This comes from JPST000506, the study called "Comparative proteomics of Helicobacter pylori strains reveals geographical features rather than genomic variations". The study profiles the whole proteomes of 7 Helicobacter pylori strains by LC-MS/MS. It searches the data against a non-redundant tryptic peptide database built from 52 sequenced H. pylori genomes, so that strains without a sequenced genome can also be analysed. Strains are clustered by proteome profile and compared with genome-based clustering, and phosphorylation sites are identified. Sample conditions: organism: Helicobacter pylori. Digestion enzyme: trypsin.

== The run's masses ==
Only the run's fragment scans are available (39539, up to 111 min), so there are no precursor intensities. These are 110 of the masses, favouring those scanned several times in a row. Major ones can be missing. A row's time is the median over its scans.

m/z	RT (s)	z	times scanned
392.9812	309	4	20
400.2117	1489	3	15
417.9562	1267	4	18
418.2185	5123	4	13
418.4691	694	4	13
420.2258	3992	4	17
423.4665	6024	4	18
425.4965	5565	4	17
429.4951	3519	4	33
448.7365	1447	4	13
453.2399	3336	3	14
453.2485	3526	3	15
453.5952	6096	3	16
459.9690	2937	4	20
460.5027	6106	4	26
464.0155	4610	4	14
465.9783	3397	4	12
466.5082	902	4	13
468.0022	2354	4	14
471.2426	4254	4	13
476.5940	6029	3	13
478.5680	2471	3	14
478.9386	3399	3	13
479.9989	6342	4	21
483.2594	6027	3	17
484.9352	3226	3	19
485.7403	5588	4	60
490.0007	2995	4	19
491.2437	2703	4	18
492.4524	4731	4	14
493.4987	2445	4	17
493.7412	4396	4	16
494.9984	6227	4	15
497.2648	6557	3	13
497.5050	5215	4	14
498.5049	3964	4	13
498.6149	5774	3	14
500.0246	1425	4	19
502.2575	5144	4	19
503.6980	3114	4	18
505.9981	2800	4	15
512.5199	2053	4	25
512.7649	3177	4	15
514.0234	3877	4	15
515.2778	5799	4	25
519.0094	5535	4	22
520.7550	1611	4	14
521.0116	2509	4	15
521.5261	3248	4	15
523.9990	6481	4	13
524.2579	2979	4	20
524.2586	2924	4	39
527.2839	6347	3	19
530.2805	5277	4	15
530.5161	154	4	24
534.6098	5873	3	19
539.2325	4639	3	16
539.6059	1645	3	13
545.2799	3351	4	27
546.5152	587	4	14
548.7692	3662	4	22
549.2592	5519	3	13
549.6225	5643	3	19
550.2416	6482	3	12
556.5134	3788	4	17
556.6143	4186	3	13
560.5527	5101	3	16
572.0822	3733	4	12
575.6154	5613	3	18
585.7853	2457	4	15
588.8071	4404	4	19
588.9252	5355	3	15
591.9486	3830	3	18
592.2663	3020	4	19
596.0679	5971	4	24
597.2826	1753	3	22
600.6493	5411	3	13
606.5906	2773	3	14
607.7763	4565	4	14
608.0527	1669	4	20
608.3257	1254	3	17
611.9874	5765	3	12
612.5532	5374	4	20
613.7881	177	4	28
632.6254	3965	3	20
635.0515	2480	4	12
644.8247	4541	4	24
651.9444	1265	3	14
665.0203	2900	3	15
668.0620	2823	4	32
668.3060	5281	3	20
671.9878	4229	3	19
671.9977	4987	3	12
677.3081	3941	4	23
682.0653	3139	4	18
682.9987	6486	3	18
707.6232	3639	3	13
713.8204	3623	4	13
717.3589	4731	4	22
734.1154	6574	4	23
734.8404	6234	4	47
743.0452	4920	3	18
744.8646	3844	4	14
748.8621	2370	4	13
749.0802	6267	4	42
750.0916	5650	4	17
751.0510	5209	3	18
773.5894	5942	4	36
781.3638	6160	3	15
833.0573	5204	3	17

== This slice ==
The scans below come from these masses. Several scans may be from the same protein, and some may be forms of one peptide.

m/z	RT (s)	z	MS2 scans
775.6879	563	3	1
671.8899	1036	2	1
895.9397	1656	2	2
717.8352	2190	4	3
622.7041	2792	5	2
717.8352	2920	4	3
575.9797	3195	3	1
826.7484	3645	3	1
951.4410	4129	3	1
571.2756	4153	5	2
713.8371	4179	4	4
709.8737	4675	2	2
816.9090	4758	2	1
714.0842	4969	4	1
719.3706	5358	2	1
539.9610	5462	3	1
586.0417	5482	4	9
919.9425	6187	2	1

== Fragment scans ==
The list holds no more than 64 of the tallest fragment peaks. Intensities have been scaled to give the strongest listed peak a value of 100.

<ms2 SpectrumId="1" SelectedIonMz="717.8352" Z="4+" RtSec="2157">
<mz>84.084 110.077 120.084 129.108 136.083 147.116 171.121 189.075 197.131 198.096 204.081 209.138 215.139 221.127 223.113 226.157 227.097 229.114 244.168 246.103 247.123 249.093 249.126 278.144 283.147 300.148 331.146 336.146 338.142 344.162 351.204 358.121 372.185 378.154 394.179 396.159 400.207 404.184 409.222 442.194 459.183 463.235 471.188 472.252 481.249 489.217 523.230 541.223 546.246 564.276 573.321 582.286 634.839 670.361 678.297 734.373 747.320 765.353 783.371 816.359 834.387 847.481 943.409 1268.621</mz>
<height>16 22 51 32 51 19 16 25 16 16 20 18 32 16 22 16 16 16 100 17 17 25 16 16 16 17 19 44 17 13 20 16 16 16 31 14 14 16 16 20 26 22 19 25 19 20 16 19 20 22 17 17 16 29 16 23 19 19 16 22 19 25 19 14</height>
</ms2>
Leading candidate: EITHTNSC[Carbamidomethyl]YFTM[Oxidation]VAVENGKPTPMPK, probability 0.90
From: Protein VdlD (vdlD, P0A0Q7)
Annotated peaks: 244.168 is y2+, 120.084 is F immonium, 215.139 is a2+, 670.361 is y6+, 472.252 is y4+, 463.235 is b4-H2O+, 564.276 is b5-H2O+, 147.116 is y1+, 481.249 is b4+, 765.353 is b7-H2O+, 943.409 is b8+, 582.286 is b5+, 573.321 is y5+, 678.297 is b6-H2O+, 783.371 is b7+, 84.084 is K-NH3 immonium, 226.157 is y2-H2O+, 278.144 is y5-H2O++, 378.154 is int(FTM[Oxidation]-H2O), 634.839 is y12++, 396.159 is int(FTM[Oxidation]), 1268.621 is y12+

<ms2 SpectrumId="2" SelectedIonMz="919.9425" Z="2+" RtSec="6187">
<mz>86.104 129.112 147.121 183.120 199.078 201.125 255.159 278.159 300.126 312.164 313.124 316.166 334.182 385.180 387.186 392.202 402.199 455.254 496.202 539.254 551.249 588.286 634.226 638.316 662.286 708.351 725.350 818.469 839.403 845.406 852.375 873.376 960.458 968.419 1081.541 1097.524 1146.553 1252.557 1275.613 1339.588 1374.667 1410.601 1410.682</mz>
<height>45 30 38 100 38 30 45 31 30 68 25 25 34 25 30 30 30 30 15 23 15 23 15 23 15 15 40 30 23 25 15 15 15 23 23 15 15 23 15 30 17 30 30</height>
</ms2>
Leading candidate: LSEVANGSLENSVFNMK, probability 0.99
From: Flagellar hook-associated protein FlgL (flgL, A0ABD7CBN3)
Annotated peaks: 183.120 is b2-H2O+, 312.164 is b3-H2O+, 725.350 is y6+, 278.159 is y2+, 392.202 is y3+, 201.125 is b2+, 387.186 is int(SEVA), 1339.588 is y12+, 1410.682 is y13+, 539.254 is y4+, 1081.541 is y9+, 638.316 is y5+, 839.403 is y7+, 968.419 is y8+, 1097.524 is b11-NH3+, 708.351 is y6-NH3+

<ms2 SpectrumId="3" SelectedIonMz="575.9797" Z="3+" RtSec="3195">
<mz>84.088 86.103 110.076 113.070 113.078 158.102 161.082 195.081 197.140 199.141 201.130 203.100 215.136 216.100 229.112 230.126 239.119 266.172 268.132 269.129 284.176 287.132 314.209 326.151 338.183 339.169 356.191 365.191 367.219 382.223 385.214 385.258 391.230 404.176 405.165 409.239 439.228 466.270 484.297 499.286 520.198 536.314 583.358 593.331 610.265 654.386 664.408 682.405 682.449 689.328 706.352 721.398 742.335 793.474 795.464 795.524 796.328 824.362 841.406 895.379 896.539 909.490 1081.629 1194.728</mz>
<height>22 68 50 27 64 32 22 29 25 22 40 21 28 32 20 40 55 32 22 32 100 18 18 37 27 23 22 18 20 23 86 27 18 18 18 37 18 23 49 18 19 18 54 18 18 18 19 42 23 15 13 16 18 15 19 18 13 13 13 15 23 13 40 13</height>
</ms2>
Leading candidate: GMNTQLNATIVVVTHK, probability 0.99
From: ABC transporter ATP-binding protein (RGC63_05405, A0AAW9KD54)
Annotated peaks: 284.176 is y2+, 385.214 is y3+, 583.358 is y5+, 484.297 is y4+, 682.405 is y6+, 1081.629 is y10+, 269.129 is int(NAT-H2O), 338.183 is int(VTH), 896.539 is y8+, 466.270 is y4-H2O+, 356.191 is int(QLN), 367.219 is y3-H2O+, 664.408 is y6-H2O+, 314.209 is int(TIV), 404.176 is b4+, 287.132 is int(NAT), 742.335 is b7-NH3+, 795.524 is y7+, 1194.728 is y11+

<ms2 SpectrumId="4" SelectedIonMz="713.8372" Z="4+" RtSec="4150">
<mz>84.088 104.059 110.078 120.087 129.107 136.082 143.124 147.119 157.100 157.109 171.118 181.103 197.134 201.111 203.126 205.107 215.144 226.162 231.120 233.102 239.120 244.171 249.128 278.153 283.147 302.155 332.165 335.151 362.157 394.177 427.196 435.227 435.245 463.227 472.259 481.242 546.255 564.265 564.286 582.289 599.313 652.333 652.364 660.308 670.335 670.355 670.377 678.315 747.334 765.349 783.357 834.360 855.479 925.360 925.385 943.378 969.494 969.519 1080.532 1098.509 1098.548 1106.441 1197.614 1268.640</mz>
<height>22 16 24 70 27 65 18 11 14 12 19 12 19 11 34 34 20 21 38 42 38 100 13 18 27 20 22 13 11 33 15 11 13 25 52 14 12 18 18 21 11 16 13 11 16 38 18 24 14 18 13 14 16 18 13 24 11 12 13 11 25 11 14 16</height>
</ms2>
Compared with scan 1, this peptide measures about 15.99 Da lighter. Shared peaks include that scan's b4+, b5+, b7+, y2+, y4+, y6+ and y12+.
Leading candidate: EITHTNSC[Carbamidomethyl]YFTMVAVENGKPTPMPK, probability 0.99
From: Protein VdlD (vdlD, P0A0Q7)
Annotated peaks: 244.171 is y2+, 472.259 is y4+, 670.355 is y6+, 1098.548 is y10+, 463.227 is b4-H2O+, 943.378 is b8+, 678.315 is b6-H2O+, 332.165 is int(TMV), 582.289 is b5+, 302.155 is int(MVA), 215.144 is a2+, 765.349 is b7-H2O+, 278.153 is y5-H2O++, 564.286 is b5-H2O+, 1268.640 is y12+, 855.479 is y8+, 427.196 is int(PTPM), 481.242 is b4+, 1197.614 is y11+, 925.385 is b8-H2O+, 783.357 is b7+, 652.364 is y6-H2O+, 1080.532 is y10-H2O+, 969.519 is y9+, 599.313 is y11++, 1106.441 is b9+

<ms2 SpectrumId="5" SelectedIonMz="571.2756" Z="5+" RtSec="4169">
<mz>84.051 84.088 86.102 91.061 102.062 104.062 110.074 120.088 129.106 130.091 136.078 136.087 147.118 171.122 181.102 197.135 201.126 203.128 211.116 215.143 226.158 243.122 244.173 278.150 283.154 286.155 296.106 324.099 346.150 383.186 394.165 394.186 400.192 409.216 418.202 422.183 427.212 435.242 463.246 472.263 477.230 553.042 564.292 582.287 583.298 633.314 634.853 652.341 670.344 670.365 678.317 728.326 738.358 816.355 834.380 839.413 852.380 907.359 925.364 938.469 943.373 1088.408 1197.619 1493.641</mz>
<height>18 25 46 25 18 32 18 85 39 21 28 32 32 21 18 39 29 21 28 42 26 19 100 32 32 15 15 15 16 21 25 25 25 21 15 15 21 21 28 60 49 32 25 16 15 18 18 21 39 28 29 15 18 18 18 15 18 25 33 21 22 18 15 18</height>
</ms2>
Same neutral mass as scan 4, at another charge and at about the same time. Recurring here: that scan's b5+, b8+, y2+, y4+, y6+ and y11+.
Leading candidate: EITHTNSC[Carbamidomethyl]YFTMVAVENGKPTPMPK, probability 0.90
From: Protein VdlD (vdlD, P0A0Q7)
Annotated peaks: 244.173 is y2+, 472.263 is y4+, 215.143 is a2+, 129.106 is y1-H2O+, 925.364 is b8-H2O+, 278.150 is y5-H2O++, 147.118 is y1+, 678.317 is b6-H2O+, 136.078 is Y immonium, 670.365 is y6+, 463.246 is b4-H2O+, 226.158 is y2-H2O+, 400.192 is int(VENG), 564.292 is b5-H2O+, 943.373 is b8+, 130.091 is y1-NH3+, 383.186 is b7-H2O++, 652.341 is y6-H2O+, 110.074 is H immonium, 634.853 is y12++, 1088.408 is b9-H2O+, 582.287 is b5+, 1197.619 is y11+, 728.326 is b19+++

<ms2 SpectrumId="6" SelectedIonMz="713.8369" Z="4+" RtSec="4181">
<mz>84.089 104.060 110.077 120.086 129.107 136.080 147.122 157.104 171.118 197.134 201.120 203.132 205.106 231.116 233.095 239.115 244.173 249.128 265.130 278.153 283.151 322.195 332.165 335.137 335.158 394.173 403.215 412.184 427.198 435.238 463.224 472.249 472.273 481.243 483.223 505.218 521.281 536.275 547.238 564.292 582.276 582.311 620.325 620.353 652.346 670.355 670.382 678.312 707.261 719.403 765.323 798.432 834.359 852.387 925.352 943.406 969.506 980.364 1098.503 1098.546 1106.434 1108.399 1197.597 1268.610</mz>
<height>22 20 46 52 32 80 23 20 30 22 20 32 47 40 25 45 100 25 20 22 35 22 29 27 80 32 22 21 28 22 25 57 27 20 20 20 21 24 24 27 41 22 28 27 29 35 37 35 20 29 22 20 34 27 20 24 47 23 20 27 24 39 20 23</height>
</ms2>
The same precursor as scan 4. The peaks in common include scan 4's b5+, b9+, y2+, y4+, y6+, y9+, y10+ and y11+.
Leading candidate: EITHTNSC[Carbamidomethyl]YFTMVAVENGKPTPMPK, probability 0.90
From: Protein VdlD (vdlD, P0A0Q7)
Annotated peaks: 244.173 is y2+, 472.249 is y4+, 969.506 is y9+, 582.276 is b5+, 678.312 is b6-H2O+, 670.355 is y6+, 394.173 is int(YFT-H2O), 652.346 is y6-H2O+, 427.198 is int(PTPM), 564.292 is b5-H2O+, 1098.546 is y10+, 463.224 is b4-H2O+, 943.406 is b8+, 1106.434 is b9+, 1268.610 is y12+, 278.153 is y5-H2O++, 765.323 is b7-H2O+, 412.184 is int(YFT), 1197.597 is y11+, 798.432 is y7+, 925.352 is b8-H2O+, 481.243 is b4+

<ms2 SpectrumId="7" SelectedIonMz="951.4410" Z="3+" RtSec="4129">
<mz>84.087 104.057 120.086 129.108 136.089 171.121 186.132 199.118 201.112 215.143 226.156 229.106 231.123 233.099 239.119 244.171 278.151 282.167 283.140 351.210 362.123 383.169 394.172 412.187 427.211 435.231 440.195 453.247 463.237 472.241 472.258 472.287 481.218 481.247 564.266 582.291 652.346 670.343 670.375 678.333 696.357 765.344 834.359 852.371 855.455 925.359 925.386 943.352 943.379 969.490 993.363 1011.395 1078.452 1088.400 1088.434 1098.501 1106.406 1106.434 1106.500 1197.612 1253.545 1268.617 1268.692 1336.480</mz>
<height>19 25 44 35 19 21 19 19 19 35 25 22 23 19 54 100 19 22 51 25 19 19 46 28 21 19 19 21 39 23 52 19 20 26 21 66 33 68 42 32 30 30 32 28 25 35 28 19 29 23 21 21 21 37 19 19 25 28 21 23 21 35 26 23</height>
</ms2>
Same neutral mass as scan 6, at another charge. Shared peaks include scan 6's b4+, b9+, y2+, y4+, y9+ and y11+.
Leading candidate: EITHTNSC[Carbamidomethyl]YFTMVAVENGKPTPMPK, probability 0.99
From: Protein VdlD (vdlD, P0A0Q7)
Annotated peaks: 244.171 is y2+, 582.291 is b5+, 239.119 is int(TH), 472.258 is y4+, 394.172 is int(YFT-H2O), 670.375 is y6+, 463.237 is b4-H2O+, 215.143 is a2+, 652.346 is y6-H2O+, 678.333 is b6-H2O+, 696.357 is b6+, 765.344 is b7-H2O+, 943.379 is b8+, 925.386 is b8-H2O+, 412.187 is int(YFT), 1106.434 is b9+, 481.247 is b4+, 1268.692 is y12+, 226.156 is y2-H2O+, 855.455 is y8+, 969.490 is y9+, 1197.612 is y11+, 229.106 is int(PM), 453.247 is a4+, 564.266 is b5-H2O+, 1253.545 is b10+, 383.169 is b7-H2O++, 233.099 is int(TM), 278.151 is y5-H2O++, 440.195 is int(HTNS), 1088.434 is b9-H2O+

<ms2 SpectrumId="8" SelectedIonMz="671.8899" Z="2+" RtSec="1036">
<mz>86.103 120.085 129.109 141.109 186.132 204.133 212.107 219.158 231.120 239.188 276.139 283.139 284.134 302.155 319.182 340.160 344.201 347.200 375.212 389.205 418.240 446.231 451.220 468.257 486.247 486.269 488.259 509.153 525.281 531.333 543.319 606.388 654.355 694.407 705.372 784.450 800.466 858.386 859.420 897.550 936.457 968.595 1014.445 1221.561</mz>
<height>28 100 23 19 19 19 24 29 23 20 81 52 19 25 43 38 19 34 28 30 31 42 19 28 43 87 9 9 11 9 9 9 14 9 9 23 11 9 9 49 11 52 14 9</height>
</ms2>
Leading candidate: AGFVALIGKPNAGK, probability 0.99
From: GTPase Era (era, A0A7K1P1T8)
Annotated peaks: 486.269 is y5+, 276.139 is b3+, 283.139 is int(PNA), 968.595 is y10+, 897.550 is y9+, 446.231 is b5+, 340.160 is int(PNAG), 418.240 is a5+, 389.205 is y4+, 375.212 is b4+, 784.450 is y8+, 204.133 is y2+, 654.355 is y7-NH3+

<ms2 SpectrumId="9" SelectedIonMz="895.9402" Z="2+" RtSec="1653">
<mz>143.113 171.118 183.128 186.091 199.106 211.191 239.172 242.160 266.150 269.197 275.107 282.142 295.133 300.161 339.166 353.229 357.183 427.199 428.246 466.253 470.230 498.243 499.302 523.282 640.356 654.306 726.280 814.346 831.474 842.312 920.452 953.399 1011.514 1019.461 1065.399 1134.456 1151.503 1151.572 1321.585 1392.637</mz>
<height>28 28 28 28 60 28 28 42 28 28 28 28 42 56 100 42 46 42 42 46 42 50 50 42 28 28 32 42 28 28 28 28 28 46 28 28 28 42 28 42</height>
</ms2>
Leading candidate: GLEVAGIPTNNASEYQK, probability 0.90
From: Flagellar hook-associated protein FlgL (flgL, A0ABD7CBN3)
Annotated peaks: 300.161 is b3+, 1392.637 is y13+, 143.113 is a2+, 282.142 is b3-H2O+, 1321.585 is y12+, 171.118 is b2+, 640.356 is b7+, 654.306 is y5+, 953.399 is y8+, 1134.456 is y10-NH3+, 1151.503 is y10+

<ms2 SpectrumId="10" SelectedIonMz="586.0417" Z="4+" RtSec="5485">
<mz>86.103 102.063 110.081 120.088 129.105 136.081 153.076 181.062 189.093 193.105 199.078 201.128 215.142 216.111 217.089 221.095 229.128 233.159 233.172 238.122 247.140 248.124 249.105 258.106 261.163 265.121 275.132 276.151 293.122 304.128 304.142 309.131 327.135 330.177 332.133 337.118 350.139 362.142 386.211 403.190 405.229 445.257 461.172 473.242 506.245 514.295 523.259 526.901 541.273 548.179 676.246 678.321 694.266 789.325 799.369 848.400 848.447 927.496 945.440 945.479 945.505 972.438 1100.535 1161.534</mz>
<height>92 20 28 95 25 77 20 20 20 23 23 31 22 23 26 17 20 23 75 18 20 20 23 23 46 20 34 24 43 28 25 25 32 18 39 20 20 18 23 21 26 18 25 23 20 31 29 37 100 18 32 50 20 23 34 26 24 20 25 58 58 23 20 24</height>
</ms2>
Leading candidate: EGYESQIIFLDTPGLHHQEK, probability 0.90
From: GTPase Era (era, A0A7K1P1T8)
Annotated peaks: 541.273 is y4+, 945.479 is y8+, 678.321 is y5+, 332.133 is b3-H2O+, 676.246 is b6-H2O+, 523.259 is y4-H2O+, 461.172 is b4-H2O+, 1161.534 is y10+, 276.151 is y2+, 848.447 is y7+, 386.211 is y3-H2O+, 473.242 is y8++, 789.325 is b7-H2O+, 350.139 is b3+, 694.266 is b6+, 927.496 is y8-H2O+, 548.179 is b5-H2O+

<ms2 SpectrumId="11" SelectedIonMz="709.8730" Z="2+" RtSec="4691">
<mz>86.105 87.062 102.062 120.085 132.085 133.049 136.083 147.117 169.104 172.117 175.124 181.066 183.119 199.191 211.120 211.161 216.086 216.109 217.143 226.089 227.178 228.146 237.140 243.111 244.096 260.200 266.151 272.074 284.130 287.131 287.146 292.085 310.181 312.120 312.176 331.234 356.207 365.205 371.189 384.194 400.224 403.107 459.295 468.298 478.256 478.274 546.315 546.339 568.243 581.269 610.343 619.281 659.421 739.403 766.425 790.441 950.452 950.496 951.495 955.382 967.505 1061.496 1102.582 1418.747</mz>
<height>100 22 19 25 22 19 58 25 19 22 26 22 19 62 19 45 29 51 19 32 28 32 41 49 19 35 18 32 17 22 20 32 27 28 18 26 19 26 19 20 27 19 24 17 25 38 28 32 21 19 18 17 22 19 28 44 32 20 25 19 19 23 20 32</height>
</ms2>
Leading candidate: LLNQC[Carbamidomethyl]MLSQALK, probability 0.65; alternatively LINQC[Carbamidomethyl]MLSQALK, probability 0.35
Leucine and isoleucine cannot be told apart here.
From: GTPase Era (era, A0A7K1P1T8)
Annotated peaks (first sequence): 199.191 is a2+, 790.441 is y7+, 260.200 is y2+, 227.178 is b2+, 546.315 is y5+, 331.234 is y3+, 147.117 is y1+, 459.295 is y4+, 1061.496 is y9-NH3+, 659.421 is y6+, 950.496 is y8+

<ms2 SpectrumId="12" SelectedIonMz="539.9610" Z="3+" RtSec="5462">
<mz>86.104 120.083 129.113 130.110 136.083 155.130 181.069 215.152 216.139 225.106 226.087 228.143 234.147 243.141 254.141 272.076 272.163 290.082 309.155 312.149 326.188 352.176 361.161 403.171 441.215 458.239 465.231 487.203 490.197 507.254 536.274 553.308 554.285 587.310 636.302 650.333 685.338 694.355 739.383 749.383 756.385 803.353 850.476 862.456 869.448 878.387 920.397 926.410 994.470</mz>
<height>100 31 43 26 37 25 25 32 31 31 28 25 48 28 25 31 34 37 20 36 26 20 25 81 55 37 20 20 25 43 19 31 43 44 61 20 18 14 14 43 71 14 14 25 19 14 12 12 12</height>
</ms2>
Leading candidate: KSQNLNALLEC[Carbamidomethyl]ISK, probability 0.99
From: GTPase Era (era, A0A7K1P1T8)
Annotated peaks: 756.385 is b7+, 636.302 is y5+, 441.215 is b4-NH3+, 234.147 is y2+, 554.285 is b5-NH3+, 507.254 is y4+, 749.383 is y6+, 458.239 is b4+, 553.308 is b5-H2O+, 216.139 is b2+, 326.188 is b3-H2O+, 254.141 is y4++, 490.197 is int(EC[Carbamidomethyl]IS), 862.456 is y7+, 685.338 is b6+, 739.383 is b7-NH3+

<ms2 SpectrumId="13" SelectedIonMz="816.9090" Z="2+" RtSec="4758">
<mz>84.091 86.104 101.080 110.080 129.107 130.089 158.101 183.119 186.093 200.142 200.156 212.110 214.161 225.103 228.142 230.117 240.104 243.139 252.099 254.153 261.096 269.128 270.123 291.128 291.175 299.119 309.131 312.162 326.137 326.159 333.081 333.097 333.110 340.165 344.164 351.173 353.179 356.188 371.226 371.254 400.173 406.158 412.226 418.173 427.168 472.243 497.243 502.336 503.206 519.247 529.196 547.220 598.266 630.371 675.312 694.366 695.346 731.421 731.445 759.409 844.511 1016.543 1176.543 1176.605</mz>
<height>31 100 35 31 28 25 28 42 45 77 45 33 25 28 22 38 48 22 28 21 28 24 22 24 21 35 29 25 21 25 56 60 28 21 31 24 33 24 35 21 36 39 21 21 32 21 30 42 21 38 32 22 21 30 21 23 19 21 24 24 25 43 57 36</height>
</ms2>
Leading candidate: NATGIC[Carbamidomethyl]GDITQIEIK, probability 0.99
From: Cytosine-specific methyltransferase (Q8VTD8)
Annotated peaks: 186.093 is b2+, 1016.543 is y9+, 502.336 is y4+, 1176.605 is y10+, 371.226 is y3-H2O+, 344.164 is b4+, 630.371 is y5+, 844.511 is y7+, 130.089 is y1-NH3+, 269.128 is b3-H2O+, 326.137 is b4-H2O+, 731.421 is y6+

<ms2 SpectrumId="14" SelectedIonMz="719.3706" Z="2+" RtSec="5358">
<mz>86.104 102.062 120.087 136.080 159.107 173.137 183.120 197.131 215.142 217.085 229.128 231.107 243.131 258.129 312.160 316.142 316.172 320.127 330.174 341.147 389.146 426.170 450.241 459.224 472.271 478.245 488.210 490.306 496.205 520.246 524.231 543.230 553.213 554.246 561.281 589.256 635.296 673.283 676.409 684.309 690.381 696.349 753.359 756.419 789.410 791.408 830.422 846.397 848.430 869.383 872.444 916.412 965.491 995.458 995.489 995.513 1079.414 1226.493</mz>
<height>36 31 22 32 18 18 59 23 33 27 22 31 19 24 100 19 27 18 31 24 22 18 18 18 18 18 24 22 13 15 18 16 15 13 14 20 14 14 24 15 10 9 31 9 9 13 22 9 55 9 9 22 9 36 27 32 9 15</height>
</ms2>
Leading candidate: LSEIFGDSVETLK, probability 0.99
From: Flagellar hook-associated protein FlgL (flgL, A0ABD7CBN3)
Annotated peaks: 312.160 is b3-H2O+, 183.120 is b2-H2O+, 848.430 is y8+, 995.513 is y9+, 330.174 is b3+, 676.409 is y6+, 490.306 is y4+, 830.422 is y8-H2O+, 320.127 is int(FGD), 173.137 is a2+, 472.271 is y4-H2O+, 791.408 is y7+

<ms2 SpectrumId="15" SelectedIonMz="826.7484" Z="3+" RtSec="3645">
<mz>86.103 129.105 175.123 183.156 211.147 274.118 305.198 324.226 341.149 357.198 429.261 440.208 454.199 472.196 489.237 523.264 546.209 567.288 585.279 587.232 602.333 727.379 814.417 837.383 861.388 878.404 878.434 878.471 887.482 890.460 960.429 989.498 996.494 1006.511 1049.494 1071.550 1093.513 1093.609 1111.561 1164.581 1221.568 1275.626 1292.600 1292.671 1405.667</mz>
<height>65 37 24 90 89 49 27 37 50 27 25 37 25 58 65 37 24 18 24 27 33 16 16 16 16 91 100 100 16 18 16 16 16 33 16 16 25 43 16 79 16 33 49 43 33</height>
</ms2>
Leading candidate: IPLYDPTSADIQASKPNEVTYR, probability 0.99
From: Flagellar hook-associated protein FlgL (flgL, A0ABD7CBN3)
Annotated peaks: 878.434 is y7+, 183.156 is a2+, 211.147 is b2+, 1164.581 is y10+, 489.237 is int(PLYD), 341.149 is int(PNE), 1292.671 is y11+, 1093.609 is y9+, 324.226 is b3+, 1275.626 is y11-NH3+, 602.333 is b5+, 1006.511 is y8+, 175.123 is y1+, 890.460 is y16++, 861.388 is y7-NH3+, 887.482 is b8+, 989.498 is y8-NH3+, 996.494 is y18++

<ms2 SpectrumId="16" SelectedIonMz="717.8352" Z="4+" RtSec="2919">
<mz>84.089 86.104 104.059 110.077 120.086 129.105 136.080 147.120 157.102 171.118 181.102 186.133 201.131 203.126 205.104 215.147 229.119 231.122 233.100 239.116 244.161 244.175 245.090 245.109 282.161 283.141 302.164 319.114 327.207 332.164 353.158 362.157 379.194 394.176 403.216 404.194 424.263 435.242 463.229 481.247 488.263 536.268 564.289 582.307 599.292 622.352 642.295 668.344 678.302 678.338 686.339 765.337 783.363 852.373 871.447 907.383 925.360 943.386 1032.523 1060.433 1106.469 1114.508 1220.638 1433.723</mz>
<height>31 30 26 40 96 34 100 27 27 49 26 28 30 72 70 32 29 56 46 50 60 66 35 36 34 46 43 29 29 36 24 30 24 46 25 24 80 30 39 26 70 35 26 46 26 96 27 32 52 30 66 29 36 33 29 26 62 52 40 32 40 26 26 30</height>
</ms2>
The same precursor as scan 1, but 13 min later. A modification may sit on another residue here, which would move the fragments between the two sites. Recurring here: scan 1's b4+, b7+ and y2+.
Leading candidate: EITHTNSC[Carbamidomethyl]YFTMVAVENGKPTPM[Oxidation]PK, probability 0.90
From: Protein VdlD (vdlD, P0A0Q7)
Annotated peaks: 622.352 is y6-CH4SO+, 488.263 is y4+, 686.339 is y6+, 925.360 is b8-H2O+, 244.161 is y2+, 943.386 is b8+, 582.307 is b5+, 1106.469 is b9+, 463.229 is b4-H2O+, 332.164 is int(TMV), 783.363 is b7+, 129.105 is y1-H2O+, 215.147 is a2+, 668.344 is y6-H2O+, 678.338 is b6-H2O+, 327.207 is y3-CH4SO+, 765.337 is b7-H2O+, 871.447 is y8+, 564.289 is b5-H2O+, 481.247 is b4+, 353.158 is int(HTN)

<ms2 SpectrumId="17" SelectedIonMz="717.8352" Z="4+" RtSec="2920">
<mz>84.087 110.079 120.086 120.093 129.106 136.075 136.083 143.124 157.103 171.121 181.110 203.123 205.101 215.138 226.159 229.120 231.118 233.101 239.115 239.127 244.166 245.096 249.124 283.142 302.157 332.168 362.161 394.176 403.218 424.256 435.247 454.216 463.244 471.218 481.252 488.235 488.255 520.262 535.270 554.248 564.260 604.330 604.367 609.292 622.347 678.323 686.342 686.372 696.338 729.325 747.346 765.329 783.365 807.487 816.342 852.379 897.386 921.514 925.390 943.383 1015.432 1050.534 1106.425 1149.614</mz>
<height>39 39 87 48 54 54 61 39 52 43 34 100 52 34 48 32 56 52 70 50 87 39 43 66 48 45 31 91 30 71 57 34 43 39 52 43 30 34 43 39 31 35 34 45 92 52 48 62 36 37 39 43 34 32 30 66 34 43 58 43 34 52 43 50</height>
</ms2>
Same precursor as scan 1, but 13 min later. A modification may sit on another residue here, which would move the fragments between the two sites. Recurring here: that scan's b4+, b7+ and y2+.
Leading candidate: EITHTNSC[Carbamidomethyl]YFTMVAVENGKPTPM[Oxidation]PK, probability 0.90
From: Protein VdlD (vdlD, P0A0Q7)
Annotated peaks: 244.166 is y2+, 424.256 is y4-CH4SO+, 925.390 is b8-H2O+, 129.106 is y1-H2O+, 136.075 is Y immonium, 678.323 is b6-H2O+, 481.252 is b4+, 1149.614 is y11-CH4SO+, 686.342 is y6+, 226.159 is y2-H2O+, 302.157 is int(MVA), 332.168 is int(TMV), 463.244 is b4-H2O+, 943.383 is b8+, 921.514 is y9-CH4SO+, 765.329 is b7-H2O+, 1106.425 is b9+, 471.218 is y4-NH3+, 696.338 is b6+, 215.138 is a2+, 783.365 is b7+, 564.260 is b5-H2O+, 488.255 is y4+

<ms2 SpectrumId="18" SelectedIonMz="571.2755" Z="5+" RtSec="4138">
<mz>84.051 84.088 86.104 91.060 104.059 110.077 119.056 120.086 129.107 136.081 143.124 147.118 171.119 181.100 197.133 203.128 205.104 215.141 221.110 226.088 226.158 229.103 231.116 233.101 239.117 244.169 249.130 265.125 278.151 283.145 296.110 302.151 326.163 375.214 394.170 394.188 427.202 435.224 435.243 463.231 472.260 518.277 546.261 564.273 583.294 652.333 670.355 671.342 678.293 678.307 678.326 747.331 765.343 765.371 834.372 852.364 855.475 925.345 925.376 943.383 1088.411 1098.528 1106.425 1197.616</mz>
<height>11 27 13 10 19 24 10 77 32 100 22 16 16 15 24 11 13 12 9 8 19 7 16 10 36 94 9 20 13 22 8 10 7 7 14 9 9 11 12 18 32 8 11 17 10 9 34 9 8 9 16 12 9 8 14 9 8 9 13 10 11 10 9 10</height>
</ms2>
The same precursor as scan 5. Shared peaks include scan 5's b8+, y1+, y2+, y4+, y6+ and y11+.
Leading candidate: EITHTNSC[Carbamidomethyl]YFTMVAVENGKPTPMPK, probability 0.90
From: Protein VdlD (vdlD, P0A0Q7)
Annotated peaks: 244.169 is y2+, 670.355 is y6+, 472.260 is y4+, 226.158 is y2-H2O+, 463.231 is b4-H2O+, 564.273 is b5-H2O+, 147.118 is y1+, 678.326 is b6-H2O+, 278.151 is y5-H2O++, 925.376 is b8-H2O+, 215.141 is a2+, 1088.411 is b9-H2O+, 1197.616 is y11+, 943.383 is b8+, 1098.528 is y10+, 302.151 is int(MVA), 652.333 is y6-H2O+, 765.343 is b7-H2O+, 427.202 is int(PTPM), 1106.425 is b9+, 855.475 is y8+, 375.214 is y3+, 326.163 is b3-H2O+

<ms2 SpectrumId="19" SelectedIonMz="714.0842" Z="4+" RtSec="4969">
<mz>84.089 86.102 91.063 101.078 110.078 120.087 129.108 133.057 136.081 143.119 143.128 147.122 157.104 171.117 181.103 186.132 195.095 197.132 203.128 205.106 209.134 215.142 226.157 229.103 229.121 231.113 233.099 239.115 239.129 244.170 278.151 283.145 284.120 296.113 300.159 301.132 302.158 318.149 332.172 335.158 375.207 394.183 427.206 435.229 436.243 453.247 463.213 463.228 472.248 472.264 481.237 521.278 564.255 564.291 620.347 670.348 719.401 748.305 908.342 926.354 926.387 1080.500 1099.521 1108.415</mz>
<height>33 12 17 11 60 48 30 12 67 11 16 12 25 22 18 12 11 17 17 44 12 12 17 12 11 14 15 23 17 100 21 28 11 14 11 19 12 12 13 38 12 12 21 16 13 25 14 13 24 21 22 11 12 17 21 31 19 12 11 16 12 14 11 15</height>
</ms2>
Compared with scan 5, this peptide measures about 0.97 Da heavier. Recurring here: that scan's y2+, y4+ and y6+.
Leading candidate: EITHTNSC[Carbamidomethyl]YFTMVAVEN[Deamidated]GKPTPMPK, probability 0.65; alternatively EITHTN[Deamidated]SC[Carbamidomethyl]YFTMVAVENGKPTPMPK, probability 0.05; alternatively EITHTNSC[Carbamidomethyl]YFTMVAVENGKPTPMPK at M+1, probability 0.05
From: Protein VdlD (vdlD, P0A0Q7), if the peptide is right
Annotated peaks (first sequence): 244.170 is y2+, 670.348 is y6+, 453.247 is a4+, 481.237 is b4+, 278.151 is y5-H2O++, 427.206 is int(PTPM), 472.264 is y4+, 564.291 is b5-H2O+, 226.157 is y2-H2O+, 926.354 is b8-NH3+, 463.213 is b8-H2O++, 463.228 is b4-H2O+, 302.158 is int(MVA), 375.207 is y3+, 215.142 is a2+, 300.159 is int(AVE), 1099.521 is y10+

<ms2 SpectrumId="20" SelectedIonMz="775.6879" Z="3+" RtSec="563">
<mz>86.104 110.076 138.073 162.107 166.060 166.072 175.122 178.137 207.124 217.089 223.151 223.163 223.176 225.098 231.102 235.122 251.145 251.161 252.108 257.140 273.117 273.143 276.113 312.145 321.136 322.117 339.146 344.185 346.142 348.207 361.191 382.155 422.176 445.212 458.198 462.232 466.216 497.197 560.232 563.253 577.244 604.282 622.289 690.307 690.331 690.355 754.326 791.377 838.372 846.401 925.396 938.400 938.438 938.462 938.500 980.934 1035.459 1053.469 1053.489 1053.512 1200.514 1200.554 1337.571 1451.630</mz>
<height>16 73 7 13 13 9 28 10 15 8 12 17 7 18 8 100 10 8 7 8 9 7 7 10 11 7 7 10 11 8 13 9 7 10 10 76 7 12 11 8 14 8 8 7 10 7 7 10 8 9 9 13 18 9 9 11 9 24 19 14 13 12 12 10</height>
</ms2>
Leading candidate: PHIQSSHSNHFDFTIDTADR, probability 0.99
From: a variant or close relative of Protein VdlD (vdlD, P0A0Q7)
Annotated peaks: 235.122 is b2+, 462.232 is y4+, 175.122 is y1+, 1053.489 is y9+, 225.098 is int(SH), 207.124 is a2+, 577.244 is y5+, 361.191 is y3+, 223.151 is int(HI-CO), 1200.554 is y10+, 1337.571 is y11+, 560.232 is y5-NH3+, 980.934 is y17-NH3++, 791.377 is y7+, 251.145 is int(HI), 445.212 is y4-NH3+, 690.331 is y6+, 1451.630 is y12+, 273.117 is y2-NH3+, 925.396 is y16++, 938.462 is y8+, 1035.459 is y9-H2O+, 563.253 is b10++, 348.207 is b3+, 838.372 is y14++, 252.108 is int(NH), 273.143 is b5-H2O++, 339.146 is int(HSN)

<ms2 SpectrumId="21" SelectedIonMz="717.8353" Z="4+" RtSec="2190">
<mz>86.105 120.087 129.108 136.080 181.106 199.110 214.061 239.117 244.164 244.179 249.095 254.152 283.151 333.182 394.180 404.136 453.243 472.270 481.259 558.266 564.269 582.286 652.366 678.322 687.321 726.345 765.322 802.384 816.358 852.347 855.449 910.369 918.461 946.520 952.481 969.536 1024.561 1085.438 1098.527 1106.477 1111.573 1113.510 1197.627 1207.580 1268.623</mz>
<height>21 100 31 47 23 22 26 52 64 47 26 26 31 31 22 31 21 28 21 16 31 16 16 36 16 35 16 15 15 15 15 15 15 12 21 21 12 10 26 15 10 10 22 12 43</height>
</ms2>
Same precursor as scan 1. The peaks in common include scan 1's b4+, b5+, y2+ and y12+.
Leading candidate: EITHTNSC[Carbamidomethyl]YFTM[Oxidation]VAVENGKPTPMPK, probability 0.90
From: Protein VdlD (vdlD, P0A0Q7)
Annotated peaks: 244.164 is y2+, 1268.623 is y12+, 678.322 is b6-H2O+, 564.269 is b5-H2O+, 472.270 is y4+, 1098.527 is y10+, 1197.627 is y11+, 952.481 is y9-NH3+, 453.243 is a4+, 481.259 is b4+, 969.536 is y9+, 582.286 is b5+, 652.366 is y6-H2O+, 765.322 is b7-H2O+, 855.449 is y8+, 1106.477 is b9+

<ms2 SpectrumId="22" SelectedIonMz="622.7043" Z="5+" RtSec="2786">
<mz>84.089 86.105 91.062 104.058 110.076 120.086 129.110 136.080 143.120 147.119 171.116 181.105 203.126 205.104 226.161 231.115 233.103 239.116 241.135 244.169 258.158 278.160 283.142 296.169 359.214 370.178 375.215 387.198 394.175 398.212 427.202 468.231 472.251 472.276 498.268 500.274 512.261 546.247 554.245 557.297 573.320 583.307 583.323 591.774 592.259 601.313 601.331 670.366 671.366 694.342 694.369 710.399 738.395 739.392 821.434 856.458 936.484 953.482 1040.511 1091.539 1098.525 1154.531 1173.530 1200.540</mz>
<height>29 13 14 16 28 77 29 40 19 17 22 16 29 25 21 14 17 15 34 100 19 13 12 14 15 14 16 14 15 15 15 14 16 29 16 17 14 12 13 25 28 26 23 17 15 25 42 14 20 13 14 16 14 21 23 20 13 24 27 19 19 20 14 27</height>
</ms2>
Relative to scan 5, this peptide measures about 257.14 Da heavier. Shared peaks include that scan's y2+, y4+ and y6+. Shifted by that mass: that scan's b8+ to 1200.540 (b10+ here).
Leading candidate: TREITHTNSC[Carbamidomethyl]YFTMVAVENGKPTPMPK, probability 0.99
From: Protein VdlD (vdlD, P0A0Q7)
Annotated peaks: 244.169 is y2+, 601.331 is b5+, 241.135 is b2-NH3+, 203.126 is int(MV-CO), 573.320 is y5+, 1200.540 is b10+, 1040.511 is b9+, 953.482 is b8+, 821.434 is b7-H2O+, 583.323 is b5-H2O+, 171.116 is int(VA), 143.120 is int(VA-CO), 1098.525 is y10+, 258.158 is b2+, 591.774 is b10-H2O++, 500.274 is b4+, 472.251 is y4+, 710.399 is a6+, 375.215 is y3+, 359.214 is a3+, 239.116 is int(TH), 427.202 is int(PTPM), 592.259 is b10-NH3++, 468.231 is b8-H2O++, 387.198 is b3+, 231.115 is int(MV), 370.178 is b3-NH3+, 512.261 is b9-NH3++, 670.366 is y6+, 738.395 is b6+, 278.160 is y5-H2O++, 936.484 is b8-NH3+

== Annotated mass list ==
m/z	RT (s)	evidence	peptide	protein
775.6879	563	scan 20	PHIQSSHSNHFDFTIDTADR	a variant or close relative of vdlD
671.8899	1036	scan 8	AGFVALIGKPNAGK	era
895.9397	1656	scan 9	GLEVAGIPTNNASEYQK	flgL
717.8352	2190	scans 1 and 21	EITHTNSC[Carbamidomethyl]YFTM[Oxidation]VAVENGKPTPMPK	vdlD
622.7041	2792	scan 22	TREITHTNSC[Carbamidomethyl]YFTMVAVENGKPTPMPK	vdlD
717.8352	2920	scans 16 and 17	EITHTNSC[Carbamidomethyl]YFTMVAVENGKPTPM[Oxidation]PK	vdlD
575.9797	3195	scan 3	GMNTQLNATIVVVTHK	ABC transporter ATP-binding protein (A0AAW9KD54)
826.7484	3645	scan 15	IPLYDPTSADIQASKPNEVTYR	flgL
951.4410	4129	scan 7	EITHTNSC[Carbamidomethyl]YFTMVAVENGKPTPMPK	vdlD
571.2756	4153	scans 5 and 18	EITHTNSC[Carbamidomethyl]YFTMVAVENGKPTPMPK	vdlD
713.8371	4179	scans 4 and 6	EITHTNSC[Carbamidomethyl]YFTMVAVENGKPTPMPK	vdlD
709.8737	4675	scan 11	LLNQC[Carbamidomethyl]MLSQALK (I or L uncertain)	era
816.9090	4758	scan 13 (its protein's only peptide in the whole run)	NATGIC[Carbamidomethyl]GDITQIEIK	Cytosine-specific methyltransferase (Q8VTD8) (rests on one peptide)
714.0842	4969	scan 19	EITHTNSC[Carbamidomethyl]YFTMVAVEN[Deamidated]GKPTPMPK (uncertain)	vdlD, if the peptide is right
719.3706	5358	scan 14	LSEIFGDSVETLK	flgL
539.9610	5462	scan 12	KSQNLNALLEC[Carbamidomethyl]ISK	era
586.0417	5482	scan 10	EGYESQIIFLDTPGLHHQEK	era
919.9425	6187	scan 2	LSEVANGSLENSVFNMK	flgL

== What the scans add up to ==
- Scans 1, 4, 5, 6, 7, 16, 17, 18, 20, 21 and 22: 3 peptides of Protein VdlD (vdlD, P0A0Q7) or of its close relatives. Scan 19 may belong here too.
- Scans 2, 9, 14 and 15: 4 peptides of Flagellar hook-associated protein FlgL (flgL, A0ABD7CBN3). These scans cover residues 391-403, 485-501, 530-546 and 576-597 of its 828 residues.
- Scans 8, 10, 11 and 12: 4 peptides of GTPase Era (era, A0A7K1P1T8). These scans cover residues 6-19, 55-86 and 157-170 of its 302 residues.